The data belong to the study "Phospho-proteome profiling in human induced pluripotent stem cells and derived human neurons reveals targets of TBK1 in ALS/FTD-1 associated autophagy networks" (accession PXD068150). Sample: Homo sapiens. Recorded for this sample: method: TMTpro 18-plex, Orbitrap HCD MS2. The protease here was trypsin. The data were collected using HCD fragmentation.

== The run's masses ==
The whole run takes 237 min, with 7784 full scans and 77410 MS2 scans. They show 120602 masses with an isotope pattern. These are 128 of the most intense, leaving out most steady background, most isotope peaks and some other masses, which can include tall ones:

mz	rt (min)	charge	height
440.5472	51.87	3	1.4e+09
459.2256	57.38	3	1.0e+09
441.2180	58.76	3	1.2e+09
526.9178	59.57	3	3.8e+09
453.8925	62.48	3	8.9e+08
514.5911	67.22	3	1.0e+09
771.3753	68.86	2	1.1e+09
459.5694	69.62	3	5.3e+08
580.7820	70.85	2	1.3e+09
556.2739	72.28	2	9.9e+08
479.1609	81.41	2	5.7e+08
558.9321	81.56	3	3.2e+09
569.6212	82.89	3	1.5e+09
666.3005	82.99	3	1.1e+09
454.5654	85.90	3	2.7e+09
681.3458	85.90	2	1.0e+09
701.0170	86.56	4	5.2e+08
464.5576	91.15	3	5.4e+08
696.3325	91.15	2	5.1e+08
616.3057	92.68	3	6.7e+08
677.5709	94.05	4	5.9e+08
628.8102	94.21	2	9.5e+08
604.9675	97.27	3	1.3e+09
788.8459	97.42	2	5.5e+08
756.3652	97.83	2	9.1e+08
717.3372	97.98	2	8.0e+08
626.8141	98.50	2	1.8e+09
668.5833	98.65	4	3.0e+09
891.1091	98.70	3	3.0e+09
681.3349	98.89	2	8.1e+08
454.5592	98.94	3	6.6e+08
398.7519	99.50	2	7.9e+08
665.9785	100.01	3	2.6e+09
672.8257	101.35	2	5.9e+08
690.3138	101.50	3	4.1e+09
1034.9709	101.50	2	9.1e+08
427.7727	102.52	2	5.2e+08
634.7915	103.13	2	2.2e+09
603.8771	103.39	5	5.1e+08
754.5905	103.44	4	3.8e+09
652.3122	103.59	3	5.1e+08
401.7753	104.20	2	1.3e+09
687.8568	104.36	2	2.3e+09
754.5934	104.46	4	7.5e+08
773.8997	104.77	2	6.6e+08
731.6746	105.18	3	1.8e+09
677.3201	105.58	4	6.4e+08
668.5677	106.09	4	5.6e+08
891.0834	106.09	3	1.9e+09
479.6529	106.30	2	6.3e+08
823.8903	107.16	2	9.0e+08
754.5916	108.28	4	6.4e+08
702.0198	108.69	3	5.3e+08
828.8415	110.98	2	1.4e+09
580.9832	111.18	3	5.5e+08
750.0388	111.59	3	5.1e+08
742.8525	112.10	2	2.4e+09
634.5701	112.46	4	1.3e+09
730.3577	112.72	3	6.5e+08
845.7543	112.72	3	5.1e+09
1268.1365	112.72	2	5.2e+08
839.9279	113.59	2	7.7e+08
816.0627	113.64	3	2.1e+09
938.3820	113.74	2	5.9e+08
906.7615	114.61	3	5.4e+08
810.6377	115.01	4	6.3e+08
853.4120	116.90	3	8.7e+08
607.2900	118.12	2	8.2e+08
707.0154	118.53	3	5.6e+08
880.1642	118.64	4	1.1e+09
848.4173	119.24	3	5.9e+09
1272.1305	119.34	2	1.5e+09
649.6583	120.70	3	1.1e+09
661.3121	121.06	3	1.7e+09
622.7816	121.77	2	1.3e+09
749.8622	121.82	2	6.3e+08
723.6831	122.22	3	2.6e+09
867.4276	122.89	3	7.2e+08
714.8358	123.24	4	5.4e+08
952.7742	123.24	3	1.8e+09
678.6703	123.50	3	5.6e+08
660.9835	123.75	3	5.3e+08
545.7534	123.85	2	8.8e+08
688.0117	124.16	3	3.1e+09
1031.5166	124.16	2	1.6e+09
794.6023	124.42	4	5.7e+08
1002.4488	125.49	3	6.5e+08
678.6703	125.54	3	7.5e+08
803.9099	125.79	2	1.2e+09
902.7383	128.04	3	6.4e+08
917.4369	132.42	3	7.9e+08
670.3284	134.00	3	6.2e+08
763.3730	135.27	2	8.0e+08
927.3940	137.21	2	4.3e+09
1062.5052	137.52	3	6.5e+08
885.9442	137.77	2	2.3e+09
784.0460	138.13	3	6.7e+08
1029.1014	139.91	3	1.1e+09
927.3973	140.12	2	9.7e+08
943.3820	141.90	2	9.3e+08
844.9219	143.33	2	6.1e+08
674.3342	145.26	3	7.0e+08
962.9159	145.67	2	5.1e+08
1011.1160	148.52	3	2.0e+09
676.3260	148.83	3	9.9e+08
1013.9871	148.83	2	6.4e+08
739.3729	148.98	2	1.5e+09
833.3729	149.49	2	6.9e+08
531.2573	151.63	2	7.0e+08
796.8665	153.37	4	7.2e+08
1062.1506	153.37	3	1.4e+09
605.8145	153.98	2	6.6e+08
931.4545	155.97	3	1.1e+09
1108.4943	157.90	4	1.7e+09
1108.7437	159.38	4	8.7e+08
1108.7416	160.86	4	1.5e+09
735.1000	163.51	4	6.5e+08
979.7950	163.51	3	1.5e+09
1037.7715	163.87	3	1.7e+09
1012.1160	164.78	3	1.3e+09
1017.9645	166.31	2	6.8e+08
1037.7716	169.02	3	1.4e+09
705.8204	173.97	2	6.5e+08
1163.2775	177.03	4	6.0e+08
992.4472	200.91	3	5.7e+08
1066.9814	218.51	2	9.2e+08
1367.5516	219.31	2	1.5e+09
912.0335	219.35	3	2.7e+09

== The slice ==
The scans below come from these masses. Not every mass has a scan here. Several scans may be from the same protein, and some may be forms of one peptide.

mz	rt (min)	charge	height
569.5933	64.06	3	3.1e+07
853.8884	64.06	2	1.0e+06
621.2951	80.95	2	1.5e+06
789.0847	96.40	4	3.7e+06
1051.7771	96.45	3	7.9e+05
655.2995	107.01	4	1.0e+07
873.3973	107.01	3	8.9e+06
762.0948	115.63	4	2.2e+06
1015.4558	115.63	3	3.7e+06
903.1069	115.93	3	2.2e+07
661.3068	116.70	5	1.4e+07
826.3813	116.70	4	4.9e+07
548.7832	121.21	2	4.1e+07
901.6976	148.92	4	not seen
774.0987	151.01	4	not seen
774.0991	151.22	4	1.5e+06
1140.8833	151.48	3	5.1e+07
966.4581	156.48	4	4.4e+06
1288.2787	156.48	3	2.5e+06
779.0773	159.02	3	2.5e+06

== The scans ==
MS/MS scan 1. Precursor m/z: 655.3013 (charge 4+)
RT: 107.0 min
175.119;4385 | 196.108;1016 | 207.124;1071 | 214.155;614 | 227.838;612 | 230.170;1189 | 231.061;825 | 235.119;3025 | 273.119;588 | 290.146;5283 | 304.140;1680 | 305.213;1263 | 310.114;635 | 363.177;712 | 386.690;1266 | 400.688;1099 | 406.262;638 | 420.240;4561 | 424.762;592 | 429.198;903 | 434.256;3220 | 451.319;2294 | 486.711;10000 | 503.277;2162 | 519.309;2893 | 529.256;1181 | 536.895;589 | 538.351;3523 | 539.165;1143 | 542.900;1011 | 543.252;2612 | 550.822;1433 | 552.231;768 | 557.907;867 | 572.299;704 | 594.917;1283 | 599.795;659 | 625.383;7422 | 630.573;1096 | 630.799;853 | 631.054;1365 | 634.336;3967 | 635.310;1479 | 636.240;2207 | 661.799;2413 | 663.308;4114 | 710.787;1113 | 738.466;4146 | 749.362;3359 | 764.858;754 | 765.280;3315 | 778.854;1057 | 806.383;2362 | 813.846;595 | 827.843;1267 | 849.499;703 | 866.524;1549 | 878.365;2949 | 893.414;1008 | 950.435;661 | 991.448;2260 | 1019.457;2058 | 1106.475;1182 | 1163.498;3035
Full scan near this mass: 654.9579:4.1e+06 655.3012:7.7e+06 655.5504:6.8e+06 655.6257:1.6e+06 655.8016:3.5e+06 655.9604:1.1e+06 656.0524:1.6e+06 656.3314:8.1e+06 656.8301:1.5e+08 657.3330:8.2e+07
Sequences that fit:
1) [TMTpro]-DVDDGSGS[Phospho]PHS[Phospho]PHQLSSK[TMTpro] [99%]
From: Serine/threonine-protein kinase WNK1 (WNK1, Q9H4A3)
Ion assignments:
625.38	y3
420.24	b1
738.47	y4
634.34	b3
538.35	y2
749.36	b4
519.31	b2
806.38	b5
451.32	y1
1019.46	b8-H3PO4
866.52	y5
550.82	y7^2
631.05	p-H3PO4^4 isotope
827.84	b13-H3PO4^2
305.21	whole tag
710.79	b11-H3PO4^2
893.41	b6
630.80	p-H3PO4^4
363.18	internal PHQ
849.50	y5-NH3
950.44	b7
424.76	y5-H2O^2

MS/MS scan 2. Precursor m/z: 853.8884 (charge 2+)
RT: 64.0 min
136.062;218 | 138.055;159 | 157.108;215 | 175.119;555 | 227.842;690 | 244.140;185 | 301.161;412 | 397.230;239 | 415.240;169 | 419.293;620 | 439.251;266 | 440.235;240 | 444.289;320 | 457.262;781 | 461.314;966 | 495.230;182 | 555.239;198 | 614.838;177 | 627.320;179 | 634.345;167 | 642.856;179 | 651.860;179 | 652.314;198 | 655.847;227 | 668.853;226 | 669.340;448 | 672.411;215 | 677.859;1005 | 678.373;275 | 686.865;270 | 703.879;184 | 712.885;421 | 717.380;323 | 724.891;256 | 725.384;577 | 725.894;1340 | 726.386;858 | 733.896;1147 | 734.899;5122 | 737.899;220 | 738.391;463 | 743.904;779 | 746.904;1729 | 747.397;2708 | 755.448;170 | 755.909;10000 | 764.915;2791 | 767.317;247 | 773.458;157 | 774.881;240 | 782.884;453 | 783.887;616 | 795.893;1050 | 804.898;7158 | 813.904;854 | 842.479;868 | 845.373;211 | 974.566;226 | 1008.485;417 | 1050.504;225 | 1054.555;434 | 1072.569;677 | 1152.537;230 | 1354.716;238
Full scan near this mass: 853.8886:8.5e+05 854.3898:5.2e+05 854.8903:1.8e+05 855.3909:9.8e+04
Sequences that fit:
1) [TMTpro]-RPNTS[Phospho]PDRGS[Phospho]R [98%]
From: Zinc finger CCCH domain-containing protein 18 (ZC3H18, Q86VM9)
Ion assignments:
804.90	p-H3PO4^2
461.31	b1
842.48	b5-H3PO4
457.26	y4-H3PO4
175.12	y1
669.34	y6-H3PO4
1054.56	b7-H3PO4
301.16	y3-H3PO4
767.32	y6
1152.54	b7
157.11	y1-H2O
672.41	b3
845.37	p-NH3^2
555.24	y4
244.14	y2-H3PO4
755.45	b4-H2O
634.35	b9-H3PO4^2
773.46	b4

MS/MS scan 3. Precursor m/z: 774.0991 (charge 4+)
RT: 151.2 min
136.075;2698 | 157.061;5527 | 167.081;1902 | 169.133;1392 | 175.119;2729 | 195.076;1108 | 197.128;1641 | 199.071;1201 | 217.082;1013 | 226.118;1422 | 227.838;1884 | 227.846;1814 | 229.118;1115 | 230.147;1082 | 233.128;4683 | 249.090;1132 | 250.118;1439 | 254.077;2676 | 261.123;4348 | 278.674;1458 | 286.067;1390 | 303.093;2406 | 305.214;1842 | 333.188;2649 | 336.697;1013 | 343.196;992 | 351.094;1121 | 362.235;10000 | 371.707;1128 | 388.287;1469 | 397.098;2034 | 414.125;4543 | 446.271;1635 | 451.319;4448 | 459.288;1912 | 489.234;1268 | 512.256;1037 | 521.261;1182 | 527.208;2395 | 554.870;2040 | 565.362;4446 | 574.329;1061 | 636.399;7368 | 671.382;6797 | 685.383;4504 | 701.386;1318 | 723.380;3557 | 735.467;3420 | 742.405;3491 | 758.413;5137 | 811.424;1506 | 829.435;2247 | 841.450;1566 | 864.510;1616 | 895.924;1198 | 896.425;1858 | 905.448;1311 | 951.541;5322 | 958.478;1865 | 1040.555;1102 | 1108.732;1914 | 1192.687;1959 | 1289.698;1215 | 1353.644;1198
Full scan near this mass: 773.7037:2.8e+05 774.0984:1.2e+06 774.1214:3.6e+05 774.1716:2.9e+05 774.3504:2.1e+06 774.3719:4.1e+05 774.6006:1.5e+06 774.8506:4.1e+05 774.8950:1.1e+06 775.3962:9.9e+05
Sequences that fit:
1) [TMTpro]-GPPEGSET[Phospho]M[Oxidation]PYIDESPTM[Oxidation]SPQLSAR [60%]
2) [TMTpro]-GPPEGSETM[Oxidation]PYIDES[Phospho]PTM[Oxidation]SPQLSAR [30%]
These differ only in where the modification sits.
From: Active breakpoint cluster region-related protein (ABR, Q12979)
Ion assignments under the best match:
362.24	b1
671.38	y6
758.41	y7
685.38	b4
742.41	b5
175.12	y1
136.08	immonium Y
333.19	y3
829.44	b6
459.29	b2
958.48	b7
305.21	whole tag
446.27	y4
841.45	y8-CH4SO
811.42	b6-H2O
905.45	y8
489.23	internal PYID
574.33	y5

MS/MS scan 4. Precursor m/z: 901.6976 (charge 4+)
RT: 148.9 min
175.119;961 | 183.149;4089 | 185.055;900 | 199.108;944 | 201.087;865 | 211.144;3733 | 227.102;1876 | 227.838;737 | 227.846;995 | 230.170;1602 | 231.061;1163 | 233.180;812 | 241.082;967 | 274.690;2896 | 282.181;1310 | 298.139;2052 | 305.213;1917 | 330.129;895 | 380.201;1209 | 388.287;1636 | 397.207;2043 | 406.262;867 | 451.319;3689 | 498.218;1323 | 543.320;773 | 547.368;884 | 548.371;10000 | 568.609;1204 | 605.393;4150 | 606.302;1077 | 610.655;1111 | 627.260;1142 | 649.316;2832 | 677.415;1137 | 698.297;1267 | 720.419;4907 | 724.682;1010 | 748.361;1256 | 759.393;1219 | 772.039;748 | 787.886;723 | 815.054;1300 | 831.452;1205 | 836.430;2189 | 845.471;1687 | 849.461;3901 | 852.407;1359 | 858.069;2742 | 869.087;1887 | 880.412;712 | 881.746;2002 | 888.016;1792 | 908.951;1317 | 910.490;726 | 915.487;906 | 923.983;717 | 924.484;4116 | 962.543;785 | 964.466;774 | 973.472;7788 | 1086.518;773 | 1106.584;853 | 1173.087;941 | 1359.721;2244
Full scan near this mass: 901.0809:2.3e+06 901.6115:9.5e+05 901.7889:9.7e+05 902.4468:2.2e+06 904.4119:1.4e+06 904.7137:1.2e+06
Sequences that fit:
1) [TMTpro]-THTDS[Phospho]SEK[TMTpro]ELEPEAAEEALENGPK[TMTpro] [50%]
2) [TMTpro]-THTDSS[Phospho]EK[TMTpro]ELEPEAAEEALENGPK[TMTpro] [40%]
These differ only in where the modification sits.
From: Golgi resident protein GCP60 (ACBD3, Q9H3P7)
Ion assignments under the best match:
548.37	y2
973.47	b11^2
605.39	y3
924.48	b11-H3PO4^2
451.32	y1
274.69	y2^2
649.32	b11^3
858.07	b17^3
298.14	internal PEA
881.75	b18^3
305.21	whole tag
227.10	internal EP
852.41	b9^2
498.22	internal PEAAE
908.95	b10^2
815.05	b16^3
748.36	b14^3
759.39	b4
380.20	b4^2
831.45	y5-NH3
568.61	b9^3
627.26	internal PEAAEE
606.30	b10^3
724.68	b13^3
199.11	internal EP-CO
1173.09	b16-H3PO4^2
330.13	internal AEE
406.26	b1
201.09	internal EA
964.47	b11-H2O^2
1086.52	b13^2
543.32	b2
772.04	b15^3
787.89	b8^2

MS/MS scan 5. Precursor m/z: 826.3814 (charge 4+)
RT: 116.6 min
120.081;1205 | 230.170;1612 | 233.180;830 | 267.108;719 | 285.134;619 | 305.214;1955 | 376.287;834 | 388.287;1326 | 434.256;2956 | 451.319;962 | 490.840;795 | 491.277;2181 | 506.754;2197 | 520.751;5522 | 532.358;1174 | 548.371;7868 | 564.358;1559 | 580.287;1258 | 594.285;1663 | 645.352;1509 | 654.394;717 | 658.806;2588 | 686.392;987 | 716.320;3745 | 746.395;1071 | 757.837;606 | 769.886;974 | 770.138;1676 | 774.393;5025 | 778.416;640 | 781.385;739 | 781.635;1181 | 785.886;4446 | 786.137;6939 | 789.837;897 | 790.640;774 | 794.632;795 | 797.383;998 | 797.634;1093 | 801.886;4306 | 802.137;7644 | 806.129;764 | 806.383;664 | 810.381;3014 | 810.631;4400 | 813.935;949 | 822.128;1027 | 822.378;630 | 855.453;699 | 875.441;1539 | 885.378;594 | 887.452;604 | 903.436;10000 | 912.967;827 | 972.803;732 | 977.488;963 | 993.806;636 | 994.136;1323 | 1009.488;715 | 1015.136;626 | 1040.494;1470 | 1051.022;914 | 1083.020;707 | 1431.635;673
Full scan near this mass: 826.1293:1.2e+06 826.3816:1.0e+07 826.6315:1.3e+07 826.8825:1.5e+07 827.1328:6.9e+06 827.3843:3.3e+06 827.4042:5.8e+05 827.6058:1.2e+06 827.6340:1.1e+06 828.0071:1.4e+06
Sequences that fit:
1) [TMTpro]-EGPGEEHFEDM[Oxidation]AS[Phospho]DEDM[Oxidation]K[TMTpro]PK[TMTpro] [99%]
From: AT-rich interactive domain-containing protein 3A (ARID3A, Q99856)
Ion assignments:
903.44	b6
548.37	y2
802.14	p-H3PO4^4 isotope
520.75	b7^2
774.39	b5
810.63	p-CH4SO^4 isotope
801.89	p-H3PO4^4
716.32	b10^2
810.38	p-CH4SO^4
434.26	b1
658.81	b9^2
491.28	b2
305.21	whole tag
594.29	b8^2
564.36	y4^2
875.44	a6
645.35	b4
1040.49	b7
120.08	immonium F
532.36	y4-CH4SO^2
746.40	a5
822.13	p-NH3^4
686.39	y6^2
451.32	y1
813.94	y9-H3PO4^2
789.84	b11^2
490.84	y3^2
267.11	internal EH
654.39	y6-CH4SO^2
1009.49	y12-H3PO4^2
1083.02	y13-H3PO4^2
1431.64	b10
778.42	y8-H3PO4^2
822.38	p-NH3^4 isotope
285.13	internal HF
887.45	y10-H3PO4^2

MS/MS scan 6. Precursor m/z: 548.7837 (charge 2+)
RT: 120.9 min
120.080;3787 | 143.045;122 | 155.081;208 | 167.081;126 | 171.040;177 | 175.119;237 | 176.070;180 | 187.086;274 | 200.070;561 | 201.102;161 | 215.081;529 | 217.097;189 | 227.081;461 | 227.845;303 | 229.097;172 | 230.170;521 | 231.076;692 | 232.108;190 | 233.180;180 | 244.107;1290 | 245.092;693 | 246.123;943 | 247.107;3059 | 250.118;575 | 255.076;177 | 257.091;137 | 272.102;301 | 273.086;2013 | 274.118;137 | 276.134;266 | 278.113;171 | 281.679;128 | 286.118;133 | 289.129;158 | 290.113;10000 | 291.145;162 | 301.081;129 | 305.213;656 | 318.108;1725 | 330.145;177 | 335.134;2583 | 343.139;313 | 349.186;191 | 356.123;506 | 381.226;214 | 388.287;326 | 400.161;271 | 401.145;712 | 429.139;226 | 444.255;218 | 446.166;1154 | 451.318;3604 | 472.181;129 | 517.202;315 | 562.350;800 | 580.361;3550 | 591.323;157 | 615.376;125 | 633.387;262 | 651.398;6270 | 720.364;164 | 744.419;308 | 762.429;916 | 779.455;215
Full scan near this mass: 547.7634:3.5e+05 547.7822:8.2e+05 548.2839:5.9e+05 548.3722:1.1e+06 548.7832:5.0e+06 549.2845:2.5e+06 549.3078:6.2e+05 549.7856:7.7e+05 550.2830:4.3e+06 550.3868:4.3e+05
Sequences that fit: none found

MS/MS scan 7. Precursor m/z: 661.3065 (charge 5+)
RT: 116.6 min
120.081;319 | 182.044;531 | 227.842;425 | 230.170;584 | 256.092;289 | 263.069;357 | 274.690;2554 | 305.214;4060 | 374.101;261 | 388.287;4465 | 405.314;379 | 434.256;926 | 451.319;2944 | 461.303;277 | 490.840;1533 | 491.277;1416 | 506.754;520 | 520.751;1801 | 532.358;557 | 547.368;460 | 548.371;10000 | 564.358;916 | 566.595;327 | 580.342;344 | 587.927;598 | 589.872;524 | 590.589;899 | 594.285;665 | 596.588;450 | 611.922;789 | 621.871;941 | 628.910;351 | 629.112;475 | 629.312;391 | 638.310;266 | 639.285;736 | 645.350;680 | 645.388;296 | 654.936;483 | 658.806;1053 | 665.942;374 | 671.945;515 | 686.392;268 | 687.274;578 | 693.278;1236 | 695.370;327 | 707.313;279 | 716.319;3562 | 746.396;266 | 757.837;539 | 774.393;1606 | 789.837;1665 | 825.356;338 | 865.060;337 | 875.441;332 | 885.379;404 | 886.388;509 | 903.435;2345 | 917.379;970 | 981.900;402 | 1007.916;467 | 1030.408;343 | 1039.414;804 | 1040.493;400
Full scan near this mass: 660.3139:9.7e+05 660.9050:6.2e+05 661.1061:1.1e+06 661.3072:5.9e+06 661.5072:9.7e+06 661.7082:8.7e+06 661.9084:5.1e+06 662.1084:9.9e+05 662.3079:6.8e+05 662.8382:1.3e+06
The same neutral mass as scan 5, at another charge and at about the same time. Recurring here: that scan's b9^2, b10^2, b11^2, y1, y2, y3^2, y4^2 and y6^2.
Sequences that fit:
1) [TMTpro]-EGPGEEHFEDM[Oxidation]AS[Phospho]DEDM[Oxidation]K[TMTpro]PK[TMTpro] [99%]
From: AT-rich interactive domain-containing protein 3A (ARID3A, Q99856)
Ion assignments:
548.37	y2
305.21	whole tag
716.32	b10^2
451.32	y1
274.69	y2^2
903.44	b6
520.75	b7^2
789.84	b11^2
774.39	b5
490.84	y3^2
491.28	b2
658.81	b9^2
917.38	b14-H3PO4^2
621.87	y5^2
434.26	b1
564.36	y4^2
1039.41	b16-H3PO4^2
645.35	b4
594.29	b8^2
532.36	y4-CH4SO^2
589.87	y5-CH4SO^2
981.90	b15-H3PO4^2
1040.49	b7
263.07	internal DM[Oxidation]
580.34	internal M[Oxidation]K[TMTpro]
825.36	b12^2
875.44	a6
695.37	internal DM[Oxidation]K[TMTpro]
120.08	immonium F
707.31	b10-H2O^2
686.39	y6^2
746.40	a5

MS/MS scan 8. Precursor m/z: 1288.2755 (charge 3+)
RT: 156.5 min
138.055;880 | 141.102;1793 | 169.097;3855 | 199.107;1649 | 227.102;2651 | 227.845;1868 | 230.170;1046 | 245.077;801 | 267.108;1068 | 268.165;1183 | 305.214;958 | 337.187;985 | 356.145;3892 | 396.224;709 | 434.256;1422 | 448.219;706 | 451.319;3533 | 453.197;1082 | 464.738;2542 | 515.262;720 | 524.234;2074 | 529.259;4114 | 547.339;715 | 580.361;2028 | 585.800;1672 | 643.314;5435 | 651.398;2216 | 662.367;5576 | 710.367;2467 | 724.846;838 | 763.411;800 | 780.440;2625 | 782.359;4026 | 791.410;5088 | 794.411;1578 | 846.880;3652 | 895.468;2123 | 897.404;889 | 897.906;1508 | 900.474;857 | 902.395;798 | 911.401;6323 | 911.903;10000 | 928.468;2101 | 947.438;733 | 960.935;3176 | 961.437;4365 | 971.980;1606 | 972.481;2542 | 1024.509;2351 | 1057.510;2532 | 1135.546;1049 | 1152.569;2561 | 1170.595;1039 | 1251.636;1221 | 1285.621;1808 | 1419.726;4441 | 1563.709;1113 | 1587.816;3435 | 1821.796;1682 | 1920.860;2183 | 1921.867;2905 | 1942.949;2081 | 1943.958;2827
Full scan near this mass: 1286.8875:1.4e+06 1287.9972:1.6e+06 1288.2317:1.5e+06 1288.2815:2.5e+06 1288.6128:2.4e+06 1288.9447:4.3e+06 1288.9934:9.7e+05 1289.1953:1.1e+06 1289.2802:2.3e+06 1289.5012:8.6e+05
Sequences that fit:
1) [TMTpro]-ELDEHELDYDEEVPEEPAPAVQEDEAEK[TMTpro] [99%]
From: Zinc finger CCCH domain-containing protein 18 (ZC3H18, Q86VM9)
Ion assignments:
911.90	b12^2 isotope
911.40	b12^2
662.37	b3
643.31	b8^2
791.41	b4
1419.73	y10
961.44	b13^2 isotope
529.26	b6^2
782.36	b10^2
356.15	internal PEE
169.10	internal PA
846.88	b11^2
451.32	y1
1587.82	y12
960.94	b13^2
1921.87	b13 isotope
1943.96	y15 isotope
227.10	internal PE
780.44	y4
1152.57	y7
464.74	b5^2
972.48	y15^2 isotope
1057.51	b6
710.37	y10^2
1024.51	y6
651.40	y3
1920.86	b13
895.47	y5
928.47	b5
1942.95	y15
524.23	internal PEEPA
580.36	y2
1285.62	b8
141.10	internal PA-CO
1821.80	b12
585.80	b7^2
199.11	internal PE-CO
971.98	y15^2
794.41	y12^2
434.26	b1
1251.64	y8
268.17	internal PAV
1563.71	b10
453.20	internal PEEP
267.11	internal EH
1135.55	y7-NH3
1170.60	b7
337.19	internal PAPA
305.21	whole tag
900.47	a5
724.85	b9^2
245.08	internal DE
763.41	y4-NH3
902.40	b12-H2O^2
547.34	b2
396.22	internal PAVQ

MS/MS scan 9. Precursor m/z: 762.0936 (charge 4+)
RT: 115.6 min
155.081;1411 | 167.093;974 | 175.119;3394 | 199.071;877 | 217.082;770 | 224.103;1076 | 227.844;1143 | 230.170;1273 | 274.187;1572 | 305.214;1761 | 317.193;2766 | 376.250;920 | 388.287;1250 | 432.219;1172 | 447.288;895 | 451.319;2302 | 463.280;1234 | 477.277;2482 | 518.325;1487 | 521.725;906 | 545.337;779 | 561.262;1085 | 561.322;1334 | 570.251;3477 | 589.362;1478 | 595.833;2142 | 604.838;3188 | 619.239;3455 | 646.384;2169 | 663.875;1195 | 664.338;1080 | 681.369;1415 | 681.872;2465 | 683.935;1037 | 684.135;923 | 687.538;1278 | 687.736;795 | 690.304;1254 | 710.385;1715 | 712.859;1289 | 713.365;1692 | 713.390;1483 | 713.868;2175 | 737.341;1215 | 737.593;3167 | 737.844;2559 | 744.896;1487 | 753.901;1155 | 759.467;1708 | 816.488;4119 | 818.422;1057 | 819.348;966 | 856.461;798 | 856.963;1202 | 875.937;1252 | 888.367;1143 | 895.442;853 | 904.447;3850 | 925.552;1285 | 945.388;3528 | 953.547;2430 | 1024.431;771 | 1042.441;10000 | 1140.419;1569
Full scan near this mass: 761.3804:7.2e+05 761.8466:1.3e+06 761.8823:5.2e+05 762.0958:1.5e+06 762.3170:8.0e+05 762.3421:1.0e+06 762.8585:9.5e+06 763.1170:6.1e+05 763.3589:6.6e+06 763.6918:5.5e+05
Sequences that fit:
1) [TMTpro]-AAAAGLGHPASPGGSEDGPPGS[Phospho]EEEDAAR via the M+1 peak [99%]
From: AT-rich interactive domain-containing protein 3A (ARID3A, Q99856)
Ion assignments:
1042.44	y10-H3PO4
816.49	b7
904.45	b18^2
945.39	y9-H3PO4
570.25	y11-H3PO4^2
619.24	y11^2
175.12	y1
604.84	b11^2
317.19	y3
477.28	b8^2
681.87	b13^2
953.55	b8
646.38	b5
595.83	b11-H2O^2
305.21	whole tag
710.39	b14^2
759.47	b6
1140.42	y10
518.33	b3
744.90	b15-H2O^2
589.36	b4
155.08	internal PG
561.32	b10^2
925.55	a8
690.30	y6
875.94	b17^2
432.22	y4
753.90	b15^2
888.37	y8-H3PO4
561.26	y5
818.42	b16^2
819.35	y7
376.25	b1
521.73	y10-H3PO4^2
447.29	b2
199.07	internal SE-H2O
895.44	b18-H2O^2
217.08	internal SE

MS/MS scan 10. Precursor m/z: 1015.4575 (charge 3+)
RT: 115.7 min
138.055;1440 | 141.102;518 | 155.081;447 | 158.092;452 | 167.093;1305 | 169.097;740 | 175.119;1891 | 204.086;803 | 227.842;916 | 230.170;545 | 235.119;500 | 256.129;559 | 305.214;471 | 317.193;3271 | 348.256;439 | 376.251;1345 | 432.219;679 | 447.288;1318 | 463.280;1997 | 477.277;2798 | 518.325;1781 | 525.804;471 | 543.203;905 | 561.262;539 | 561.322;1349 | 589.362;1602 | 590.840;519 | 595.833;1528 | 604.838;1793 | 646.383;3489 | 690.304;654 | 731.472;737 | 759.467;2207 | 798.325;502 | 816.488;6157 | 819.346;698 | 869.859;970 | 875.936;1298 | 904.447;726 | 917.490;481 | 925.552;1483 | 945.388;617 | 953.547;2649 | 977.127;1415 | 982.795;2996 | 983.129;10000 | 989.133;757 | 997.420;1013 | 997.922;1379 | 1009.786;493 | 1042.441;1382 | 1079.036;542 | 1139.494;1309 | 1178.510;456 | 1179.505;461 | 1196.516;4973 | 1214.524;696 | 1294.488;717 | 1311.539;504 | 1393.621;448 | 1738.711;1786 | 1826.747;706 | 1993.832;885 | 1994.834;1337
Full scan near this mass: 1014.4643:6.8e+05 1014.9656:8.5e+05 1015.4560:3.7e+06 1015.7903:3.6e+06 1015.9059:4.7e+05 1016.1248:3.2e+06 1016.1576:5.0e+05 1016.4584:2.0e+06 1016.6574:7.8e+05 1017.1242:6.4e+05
Sequences that fit:
1) [TMTpro]-AAAAGLGHPASPGGSEDGPPGS[Phospho]EEEDAAR [99%]
From: AT-rich interactive domain-containing protein 3A (ARID3A, Q99856)
Ion assignments:
983.13	p-H3PO4^3 isotope
816.49	b7
1196.52	y12-H3PO4
646.38	b5
317.19	y3
982.80	p-H3PO4^3
477.28	b8^2
953.55	b8
759.47	b6
175.12	y1
604.84	b11^2
1738.71	y18-H3PO4
518.33	b3
589.36	b4
595.83	b11-H2O^2
925.55	a8
1042.44	y10-H3PO4
997.92	y21-H3PO4^2 isotope
561.32	b10^2
376.25	b1
1994.83	y21-H3PO4 isotope
447.29	b2
1139.49	y11-H3PO4
875.94	b17^2
997.42	y21-H3PO4^2
869.86	y18-H3PO4^2
543.20	internal PGGSED
1993.83	y21-H3PO4
169.10	internal PA
731.47	a6
904.45	b18^2
1294.49	y12
819.35	y7
432.22	y4
690.30	y6
945.39	y9-H3PO4
256.13	internal PAS
561.26	y5
141.10	internal PA-CO
1311.54	y13-H3PO4
235.12	internal HP
1009.79	p-NH3^3
305.21	whole tag
525.80	b9^2
1179.51	y25-H3PO4^2
158.09	y1-NH3
155.08	internal PG
348.26	a1

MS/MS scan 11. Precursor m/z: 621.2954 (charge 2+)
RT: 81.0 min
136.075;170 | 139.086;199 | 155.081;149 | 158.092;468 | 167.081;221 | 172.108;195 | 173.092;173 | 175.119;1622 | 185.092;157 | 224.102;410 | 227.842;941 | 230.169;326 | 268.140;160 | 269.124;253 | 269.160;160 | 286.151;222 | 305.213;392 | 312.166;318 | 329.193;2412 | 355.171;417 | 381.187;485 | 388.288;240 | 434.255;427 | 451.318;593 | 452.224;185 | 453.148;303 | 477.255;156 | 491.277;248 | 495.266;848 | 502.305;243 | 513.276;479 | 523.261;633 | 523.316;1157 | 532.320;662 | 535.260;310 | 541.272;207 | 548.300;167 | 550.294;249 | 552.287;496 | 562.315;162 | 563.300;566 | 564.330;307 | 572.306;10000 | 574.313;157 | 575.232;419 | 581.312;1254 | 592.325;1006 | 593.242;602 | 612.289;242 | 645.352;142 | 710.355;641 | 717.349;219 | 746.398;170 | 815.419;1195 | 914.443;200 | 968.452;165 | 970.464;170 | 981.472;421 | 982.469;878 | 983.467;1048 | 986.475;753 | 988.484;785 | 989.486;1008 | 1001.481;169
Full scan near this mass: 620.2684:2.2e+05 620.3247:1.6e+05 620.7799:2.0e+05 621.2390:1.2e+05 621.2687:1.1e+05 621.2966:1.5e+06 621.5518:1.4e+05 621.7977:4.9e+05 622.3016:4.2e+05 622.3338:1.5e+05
Sequences that fit:
1) [TMTpro]-EGTPGS[Phospho]PGR [75%]
From: AT-rich interactive domain-containing protein 3A (ARID3A, Q99856), if the peptide is right
Ion assignments:
572.31	p-H3PO4^2
329.19	y3
175.12	y1
815.42	b6-H3PO4
592.33	b3
710.36	y8-H3PO4
552.29	y6-H3PO4
158.09	y1-NH3
434.26	b1
305.21	whole tag
312.17	y3-NH3
564.33	a3
491.28	b2
612.29	p-H2O^2
746.40	b5
574.31	b3-H2O
155.08	internal PG

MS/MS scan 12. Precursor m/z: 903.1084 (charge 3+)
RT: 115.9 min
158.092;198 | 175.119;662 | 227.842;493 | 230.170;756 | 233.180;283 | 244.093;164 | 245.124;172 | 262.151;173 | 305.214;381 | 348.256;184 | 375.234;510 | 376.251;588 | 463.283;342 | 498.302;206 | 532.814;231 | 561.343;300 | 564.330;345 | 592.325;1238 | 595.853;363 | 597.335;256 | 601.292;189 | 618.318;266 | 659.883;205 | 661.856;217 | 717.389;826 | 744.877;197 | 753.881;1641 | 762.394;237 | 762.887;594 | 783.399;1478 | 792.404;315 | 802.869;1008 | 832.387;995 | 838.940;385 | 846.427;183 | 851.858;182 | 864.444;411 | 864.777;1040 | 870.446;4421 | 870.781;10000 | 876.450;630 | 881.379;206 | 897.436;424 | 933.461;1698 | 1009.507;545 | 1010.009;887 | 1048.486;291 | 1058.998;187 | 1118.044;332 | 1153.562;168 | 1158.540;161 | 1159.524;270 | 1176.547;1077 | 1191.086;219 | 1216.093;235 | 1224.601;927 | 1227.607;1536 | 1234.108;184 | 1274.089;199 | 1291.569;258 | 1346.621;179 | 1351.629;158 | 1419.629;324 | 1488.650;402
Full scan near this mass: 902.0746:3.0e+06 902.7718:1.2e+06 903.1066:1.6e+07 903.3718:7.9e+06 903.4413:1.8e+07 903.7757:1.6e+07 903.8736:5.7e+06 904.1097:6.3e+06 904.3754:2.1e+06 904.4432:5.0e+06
Sequences that fit:
1) [TMTpro]-ASEPK[TMTpro]S[Phospho]QDQDSEVNELSR [99%]
From: Zinc finger CCCH domain-containing protein 18 (ZC3H18, Q86VM9)
Ion assignments:
870.78	p-H3PO4^3 isotope
870.45	p-H3PO4^3
933.46	y8
592.33	b3
1176.55	y10
1010.01	y15-H3PO4^2 isotope
717.39	y6
175.12	y1
376.25	b1
1009.51	y15-H3PO4^2
375.23	y3
897.44	p-NH3^3
1488.65	y13-H3PO4
838.94	b10-H3PO4^2
305.21	whole tag
595.85	b6-H3PO4^2
564.33	a3
463.28	b2
1118.04	b15-H3PO4^2
1419.63	y12
561.34	b5^2
1048.49	y9
1159.52	y10-NH3
618.32	y5
1291.57	y11
659.88	b7-H3PO4^2
158.09	y1-NH3
601.29	y5-NH3
348.26	a1
846.43	y7
262.15	y2
245.12	y2-NH3
1158.54	y10-H2O

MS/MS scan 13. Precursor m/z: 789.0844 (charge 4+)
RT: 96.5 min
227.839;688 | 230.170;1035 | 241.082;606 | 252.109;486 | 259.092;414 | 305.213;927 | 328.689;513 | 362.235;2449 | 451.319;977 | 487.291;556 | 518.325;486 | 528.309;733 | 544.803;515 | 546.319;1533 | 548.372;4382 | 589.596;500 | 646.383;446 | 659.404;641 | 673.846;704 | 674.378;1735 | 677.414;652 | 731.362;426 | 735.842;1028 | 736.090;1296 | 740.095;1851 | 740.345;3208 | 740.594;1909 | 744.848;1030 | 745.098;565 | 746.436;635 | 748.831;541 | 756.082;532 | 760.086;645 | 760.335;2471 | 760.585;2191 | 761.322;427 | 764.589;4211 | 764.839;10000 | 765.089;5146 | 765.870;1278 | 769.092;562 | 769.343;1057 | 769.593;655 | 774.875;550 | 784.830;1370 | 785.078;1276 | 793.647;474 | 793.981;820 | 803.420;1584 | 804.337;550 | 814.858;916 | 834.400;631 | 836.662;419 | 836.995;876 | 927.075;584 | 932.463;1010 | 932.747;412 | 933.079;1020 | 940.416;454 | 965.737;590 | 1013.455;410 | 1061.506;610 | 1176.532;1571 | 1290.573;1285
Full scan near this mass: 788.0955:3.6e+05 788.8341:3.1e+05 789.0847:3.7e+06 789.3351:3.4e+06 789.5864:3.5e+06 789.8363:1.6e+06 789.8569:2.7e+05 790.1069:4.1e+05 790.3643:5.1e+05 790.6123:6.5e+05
Sequences that fit:
1) [TMTpro]-GPSQEEEDNHS[Phospho]DEEDRAS[Phospho]EPK[TMTpro] [99%]
From: Zinc finger CCCH domain-containing protein 18 (ZC3H18, Q86VM9)
Ion assignments:
764.84	p-H3PO4^4 isotope
765.09	p-H3PO4^4 2nd isotope
548.37	y2
764.59	p-H3PO4^4
362.24	b1
674.38	b4
803.42	b5
1176.53	b8
546.32	b3
784.83	p-NH3^4
1290.57	b9
785.08	p-NH3^4 isotope
932.46	b6
451.32	y1
305.21	whole tag
814.86	y11-H3PO4^2
528.31	b3-H2O
673.85	y9-H3PO4^2
677.41	y3
659.40	y3-H2O
746.44	y4-H3PO4
1061.51	b7
487.29	y6-H3PO4^2
748.83	b11-H3PO4^2
544.80	y7-H3PO4^2
518.33	a3
940.42	y13-H3PO4^2
646.38	a4
731.36	y10-H3PO4^2

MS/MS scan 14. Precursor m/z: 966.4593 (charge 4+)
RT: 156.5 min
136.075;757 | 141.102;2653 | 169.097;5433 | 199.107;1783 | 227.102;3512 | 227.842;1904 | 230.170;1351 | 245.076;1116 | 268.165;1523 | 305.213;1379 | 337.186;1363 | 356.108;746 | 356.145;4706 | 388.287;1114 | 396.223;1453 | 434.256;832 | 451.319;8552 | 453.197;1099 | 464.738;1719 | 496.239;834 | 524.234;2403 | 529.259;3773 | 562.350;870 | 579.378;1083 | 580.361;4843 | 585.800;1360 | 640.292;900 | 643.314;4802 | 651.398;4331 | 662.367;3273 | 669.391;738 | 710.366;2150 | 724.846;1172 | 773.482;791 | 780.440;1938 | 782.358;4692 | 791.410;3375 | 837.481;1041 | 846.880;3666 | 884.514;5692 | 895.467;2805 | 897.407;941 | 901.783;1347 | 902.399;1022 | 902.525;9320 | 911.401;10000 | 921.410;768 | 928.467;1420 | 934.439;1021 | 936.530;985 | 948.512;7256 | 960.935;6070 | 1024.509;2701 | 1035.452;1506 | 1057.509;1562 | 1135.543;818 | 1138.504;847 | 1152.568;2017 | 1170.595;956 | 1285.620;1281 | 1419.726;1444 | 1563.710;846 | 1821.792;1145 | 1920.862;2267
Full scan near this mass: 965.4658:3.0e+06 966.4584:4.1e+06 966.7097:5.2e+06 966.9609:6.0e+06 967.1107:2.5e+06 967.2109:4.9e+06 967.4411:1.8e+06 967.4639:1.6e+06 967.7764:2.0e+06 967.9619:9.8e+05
The same neutral mass as scan 8, at another charge and at about the same time. Recurring here: that scan's y2, y3, y4, y5, y6, y7, y10 and y10^2.
Sequences that fit:
1) [TMTpro]-ELDEHELDYDEEVPEEPAPAVQEDEAEK[TMTpro] [99%]
From: Zinc finger CCCH domain-containing protein 18 (ZC3H18, Q86VM9)
Ion assignments:
911.40	b12^2
451.32	y1
960.94	b13^2
169.10	internal PA
580.36	y2
643.31	b8^2
356.15	internal PEE
782.36	b10^2
651.40	y3
529.26	b6^2
846.88	b11^2
227.10	internal PE
791.41	b4
662.37	b3
895.47	y5
1024.51	y6
141.10	internal PA-CO
524.23	internal PEEPA
1920.86	b13
710.37	y10^2
1152.57	y7
780.44	y4
199.11	internal PE-CO
464.74	b5^2
1057.51	b6
268.17	internal PAV
396.22	internal PAVQ
1419.73	y10
928.47	b5
305.21	whole tag
337.19	internal PAPA
585.80	b7^2
1285.62	b8
724.85	b9^2
1821.79	b12
245.08	internal DE
453.20	internal PEEP
902.40	b12-H2O^2
1170.60	b7
640.29	internal PAVQED
562.35	y2-H2O
1138.50	b16^2
1563.71	b10
434.26	b1
1135.54	y7-NH3
136.08	immonium Y

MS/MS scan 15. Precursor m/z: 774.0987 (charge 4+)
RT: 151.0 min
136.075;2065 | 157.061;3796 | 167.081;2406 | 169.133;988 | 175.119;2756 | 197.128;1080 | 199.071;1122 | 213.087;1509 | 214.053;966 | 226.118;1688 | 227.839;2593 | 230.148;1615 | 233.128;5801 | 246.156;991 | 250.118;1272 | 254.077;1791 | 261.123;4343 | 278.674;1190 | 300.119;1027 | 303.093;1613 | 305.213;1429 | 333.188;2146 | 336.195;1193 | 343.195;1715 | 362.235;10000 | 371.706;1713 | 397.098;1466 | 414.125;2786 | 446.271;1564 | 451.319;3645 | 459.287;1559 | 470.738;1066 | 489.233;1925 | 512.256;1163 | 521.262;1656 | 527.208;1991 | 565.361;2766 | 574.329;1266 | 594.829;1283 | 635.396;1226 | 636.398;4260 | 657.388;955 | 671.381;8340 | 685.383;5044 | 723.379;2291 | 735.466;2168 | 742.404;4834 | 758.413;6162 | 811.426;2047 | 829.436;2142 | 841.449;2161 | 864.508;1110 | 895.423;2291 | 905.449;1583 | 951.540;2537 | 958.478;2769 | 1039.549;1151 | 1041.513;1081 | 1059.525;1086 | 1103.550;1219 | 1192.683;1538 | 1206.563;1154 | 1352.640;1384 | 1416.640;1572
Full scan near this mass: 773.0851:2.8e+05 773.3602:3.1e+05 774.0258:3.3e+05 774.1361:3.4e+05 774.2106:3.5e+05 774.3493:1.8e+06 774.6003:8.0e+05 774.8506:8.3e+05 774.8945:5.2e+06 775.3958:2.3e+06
Sequences that fit:
1) [TMTpro]-GPPEGSETM[Oxidation]PYIDES[Phospho]PTM[Oxidation]SPQLSAR [99%]
From: Active breakpoint cluster region-related protein (ABR, Q12979)
Ion assignments:
362.24	b1
671.38	y6
758.41	y7
233.13	internal PY-CO
685.38	b4
742.40	b5
261.12	internal PY
958.48	b7
175.12	y1
895.42	y16-H3PO4^2
841.45	y8-CH4SO
333.19	y3
829.44	b6
136.08	immonium Y
811.43	b6-H2O
489.23	internal PYID
226.12	internal PQ
905.45	y8
1416.64	y13-H3PO4
446.27	y4
459.29	b2
305.21	whole tag
574.33	y5
1103.55	y10
336.20	y6^2
1206.56	b9
1039.55	y10-CH4SO
1059.53	b8
1041.51	b8-H2O
246.16	y2
657.39	a4

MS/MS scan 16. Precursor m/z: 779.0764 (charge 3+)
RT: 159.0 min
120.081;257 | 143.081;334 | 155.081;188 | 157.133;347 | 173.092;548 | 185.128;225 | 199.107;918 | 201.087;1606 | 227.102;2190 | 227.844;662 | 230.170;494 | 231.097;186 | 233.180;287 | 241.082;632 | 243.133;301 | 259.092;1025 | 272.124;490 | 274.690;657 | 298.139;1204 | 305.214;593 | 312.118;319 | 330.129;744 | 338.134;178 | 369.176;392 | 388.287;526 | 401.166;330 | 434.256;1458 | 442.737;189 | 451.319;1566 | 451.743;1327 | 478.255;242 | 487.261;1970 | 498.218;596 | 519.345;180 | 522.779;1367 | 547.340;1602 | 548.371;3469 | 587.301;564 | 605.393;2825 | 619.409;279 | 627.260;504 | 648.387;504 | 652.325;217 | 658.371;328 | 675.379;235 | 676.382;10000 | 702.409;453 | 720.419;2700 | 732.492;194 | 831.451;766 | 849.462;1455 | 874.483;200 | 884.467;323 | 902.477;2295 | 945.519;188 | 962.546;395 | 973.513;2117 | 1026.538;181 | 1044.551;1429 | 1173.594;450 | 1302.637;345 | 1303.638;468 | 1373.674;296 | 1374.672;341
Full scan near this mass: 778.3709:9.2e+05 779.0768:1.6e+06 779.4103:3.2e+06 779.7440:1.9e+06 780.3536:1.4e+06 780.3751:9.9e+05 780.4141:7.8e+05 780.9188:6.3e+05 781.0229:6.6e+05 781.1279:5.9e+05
Sequences that fit:
1) [TMTpro]-ELEPEAAEEALEN[Deamidated]GPK[TMTpro] [99%]
From: Golgi resident protein GCP60 (ACBD3, Q9H3P7)
Ion assignments:
676.38	b3
548.37	y2
605.39	y3
720.42	y4
902.48	b5
227.10	internal EP
973.51	b6
201.09	internal EA
547.34	b2
451.32	y1
434.26	b1
849.46	y5
1044.55	b7
298.14	internal PEA
259.09	internal EE
199.11	internal EP-CO
831.45	y5-H2O
330.13	internal AEE
274.69	y2^2
241.08	internal EE-H2O
498.22	internal PEAAE
305.21	whole tag
173.09	internal EA-CO
627.26	internal PEAAEE
648.39	a3
272.12	internal EAA
1303.64	b9 isotope
702.41	y4-H2O
1173.59	b8
962.55	y6
369.18	internal PEAA
157.13	internal AL-CO
1302.64	b9
1374.67	b10 isotope
143.08	internal AA
401.17	internal EAAE
658.37	b3-H2O
884.47	b5-H2O
312.12	internal AEE-H2O
243.13	internal LE
1373.67	b10
185.13	internal AL
874.48	a5
155.08	internal GP
945.52	y6-NH3
231.10	internal EE-CO
1026.54	b7-H2O
519.35	a2

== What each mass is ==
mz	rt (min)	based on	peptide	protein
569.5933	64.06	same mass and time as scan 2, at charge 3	[TMTpro]-RPNTS[Phospho]PDRGS[Phospho]R	ZC3H18
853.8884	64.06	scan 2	[TMTpro]-RPNTS[Phospho]PDRGS[Phospho]R	ZC3H18
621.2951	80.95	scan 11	[TMTpro]-EGTPGS[Phospho]PGR (uncertain)	ARID3A, if the peptide is right
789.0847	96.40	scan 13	[TMTpro]-GPSQEEEDNHS[Phospho]DEEDRAS[Phospho]EPK[TMTpro]	ZC3H18
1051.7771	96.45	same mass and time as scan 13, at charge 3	[TMTpro]-GPSQEEEDNHS[Phospho]DEEDRAS[Phospho]EPK[TMTpro]	ZC3H18
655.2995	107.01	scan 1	[TMTpro]-DVDDGSGS[Phospho]PHS[Phospho]PHQLSSK[TMTpro]	WNK1
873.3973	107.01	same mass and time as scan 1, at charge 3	[TMTpro]-DVDDGSGS[Phospho]PHS[Phospho]PHQLSSK[TMTpro]	WNK1
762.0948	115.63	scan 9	[TMTpro]-AAAAGLGHPASPGGSEDGPPGS[Phospho]EEEDAAR via the M+1 peak	ARID3A
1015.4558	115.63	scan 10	[TMTpro]-AAAAGLGHPASPGGSEDGPPGS[Phospho]EEEDAAR	ARID3A
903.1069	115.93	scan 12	[TMTpro]-ASEPK[TMTpro]S[Phospho]QDQDSEVNELSR	ZC3H18
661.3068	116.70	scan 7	[TMTpro]-EGPGEEHFEDM[Oxidation]AS[Phospho]DEDM[Oxidation]K[TMTpro]PK[TMTpro]	ARID3A
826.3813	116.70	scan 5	[TMTpro]-EGPGEEHFEDM[Oxidation]AS[Phospho]DEDM[Oxidation]K[TMTpro]PK[TMTpro]	ARID3A
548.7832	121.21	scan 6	unknown	-
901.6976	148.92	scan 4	[TMTpro]-THTDS[Phospho]SEK[TMTpro]ELEPEAAEEALENGPK[TMTpro] (site uncertain)	ACBD3
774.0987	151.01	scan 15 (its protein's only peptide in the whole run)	[TMTpro]-GPPEGSETM[Oxidation]PYIDES[Phospho]PTM[Oxidation]SPQLSAR	ABR (rests on one peptide)
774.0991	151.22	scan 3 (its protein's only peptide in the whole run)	[TMTpro]-GPPEGSET[Phospho]M[Oxidation]PYIDESPTM[Oxidation]SPQLSAR (site uncertain)	ABR (rests on one peptide)
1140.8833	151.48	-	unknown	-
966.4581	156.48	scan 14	[TMTpro]-ELDEHELDYDEEVPEEPAPAVQEDEAEK[TMTpro]	ZC3H18
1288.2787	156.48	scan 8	[TMTpro]-ELDEHELDYDEEVPEEPAPAVQEDEAEK[TMTpro]	ZC3H18
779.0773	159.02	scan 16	[TMTpro]-ELEPEAAEEALEN[Deamidated]GPK[TMTpro]	ACBD3

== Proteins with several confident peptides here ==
- Scans 2, 8, 12, 13 and 14: 4 peptides of Zinc finger CCCH domain-containing protein 18 (ZC3H18, Q86VM9). These scans cover residues 57-90, 122-149 and 848-858 of its 953 residues.
- Scans 4 and 16: 2 peptides of Golgi resident protein GCP60 (ACBD3, Q9H3P7). These scans cover residues 340-363 of its 528 residues.
- Scans 5, 7, 9 and 10: 2 peptides of AT-rich interactive domain-containing protein 3A (ARID3A, Q99856). These scans cover residues 67-95 and 107-126 of its 593 residues. Scan 11 may belong here too.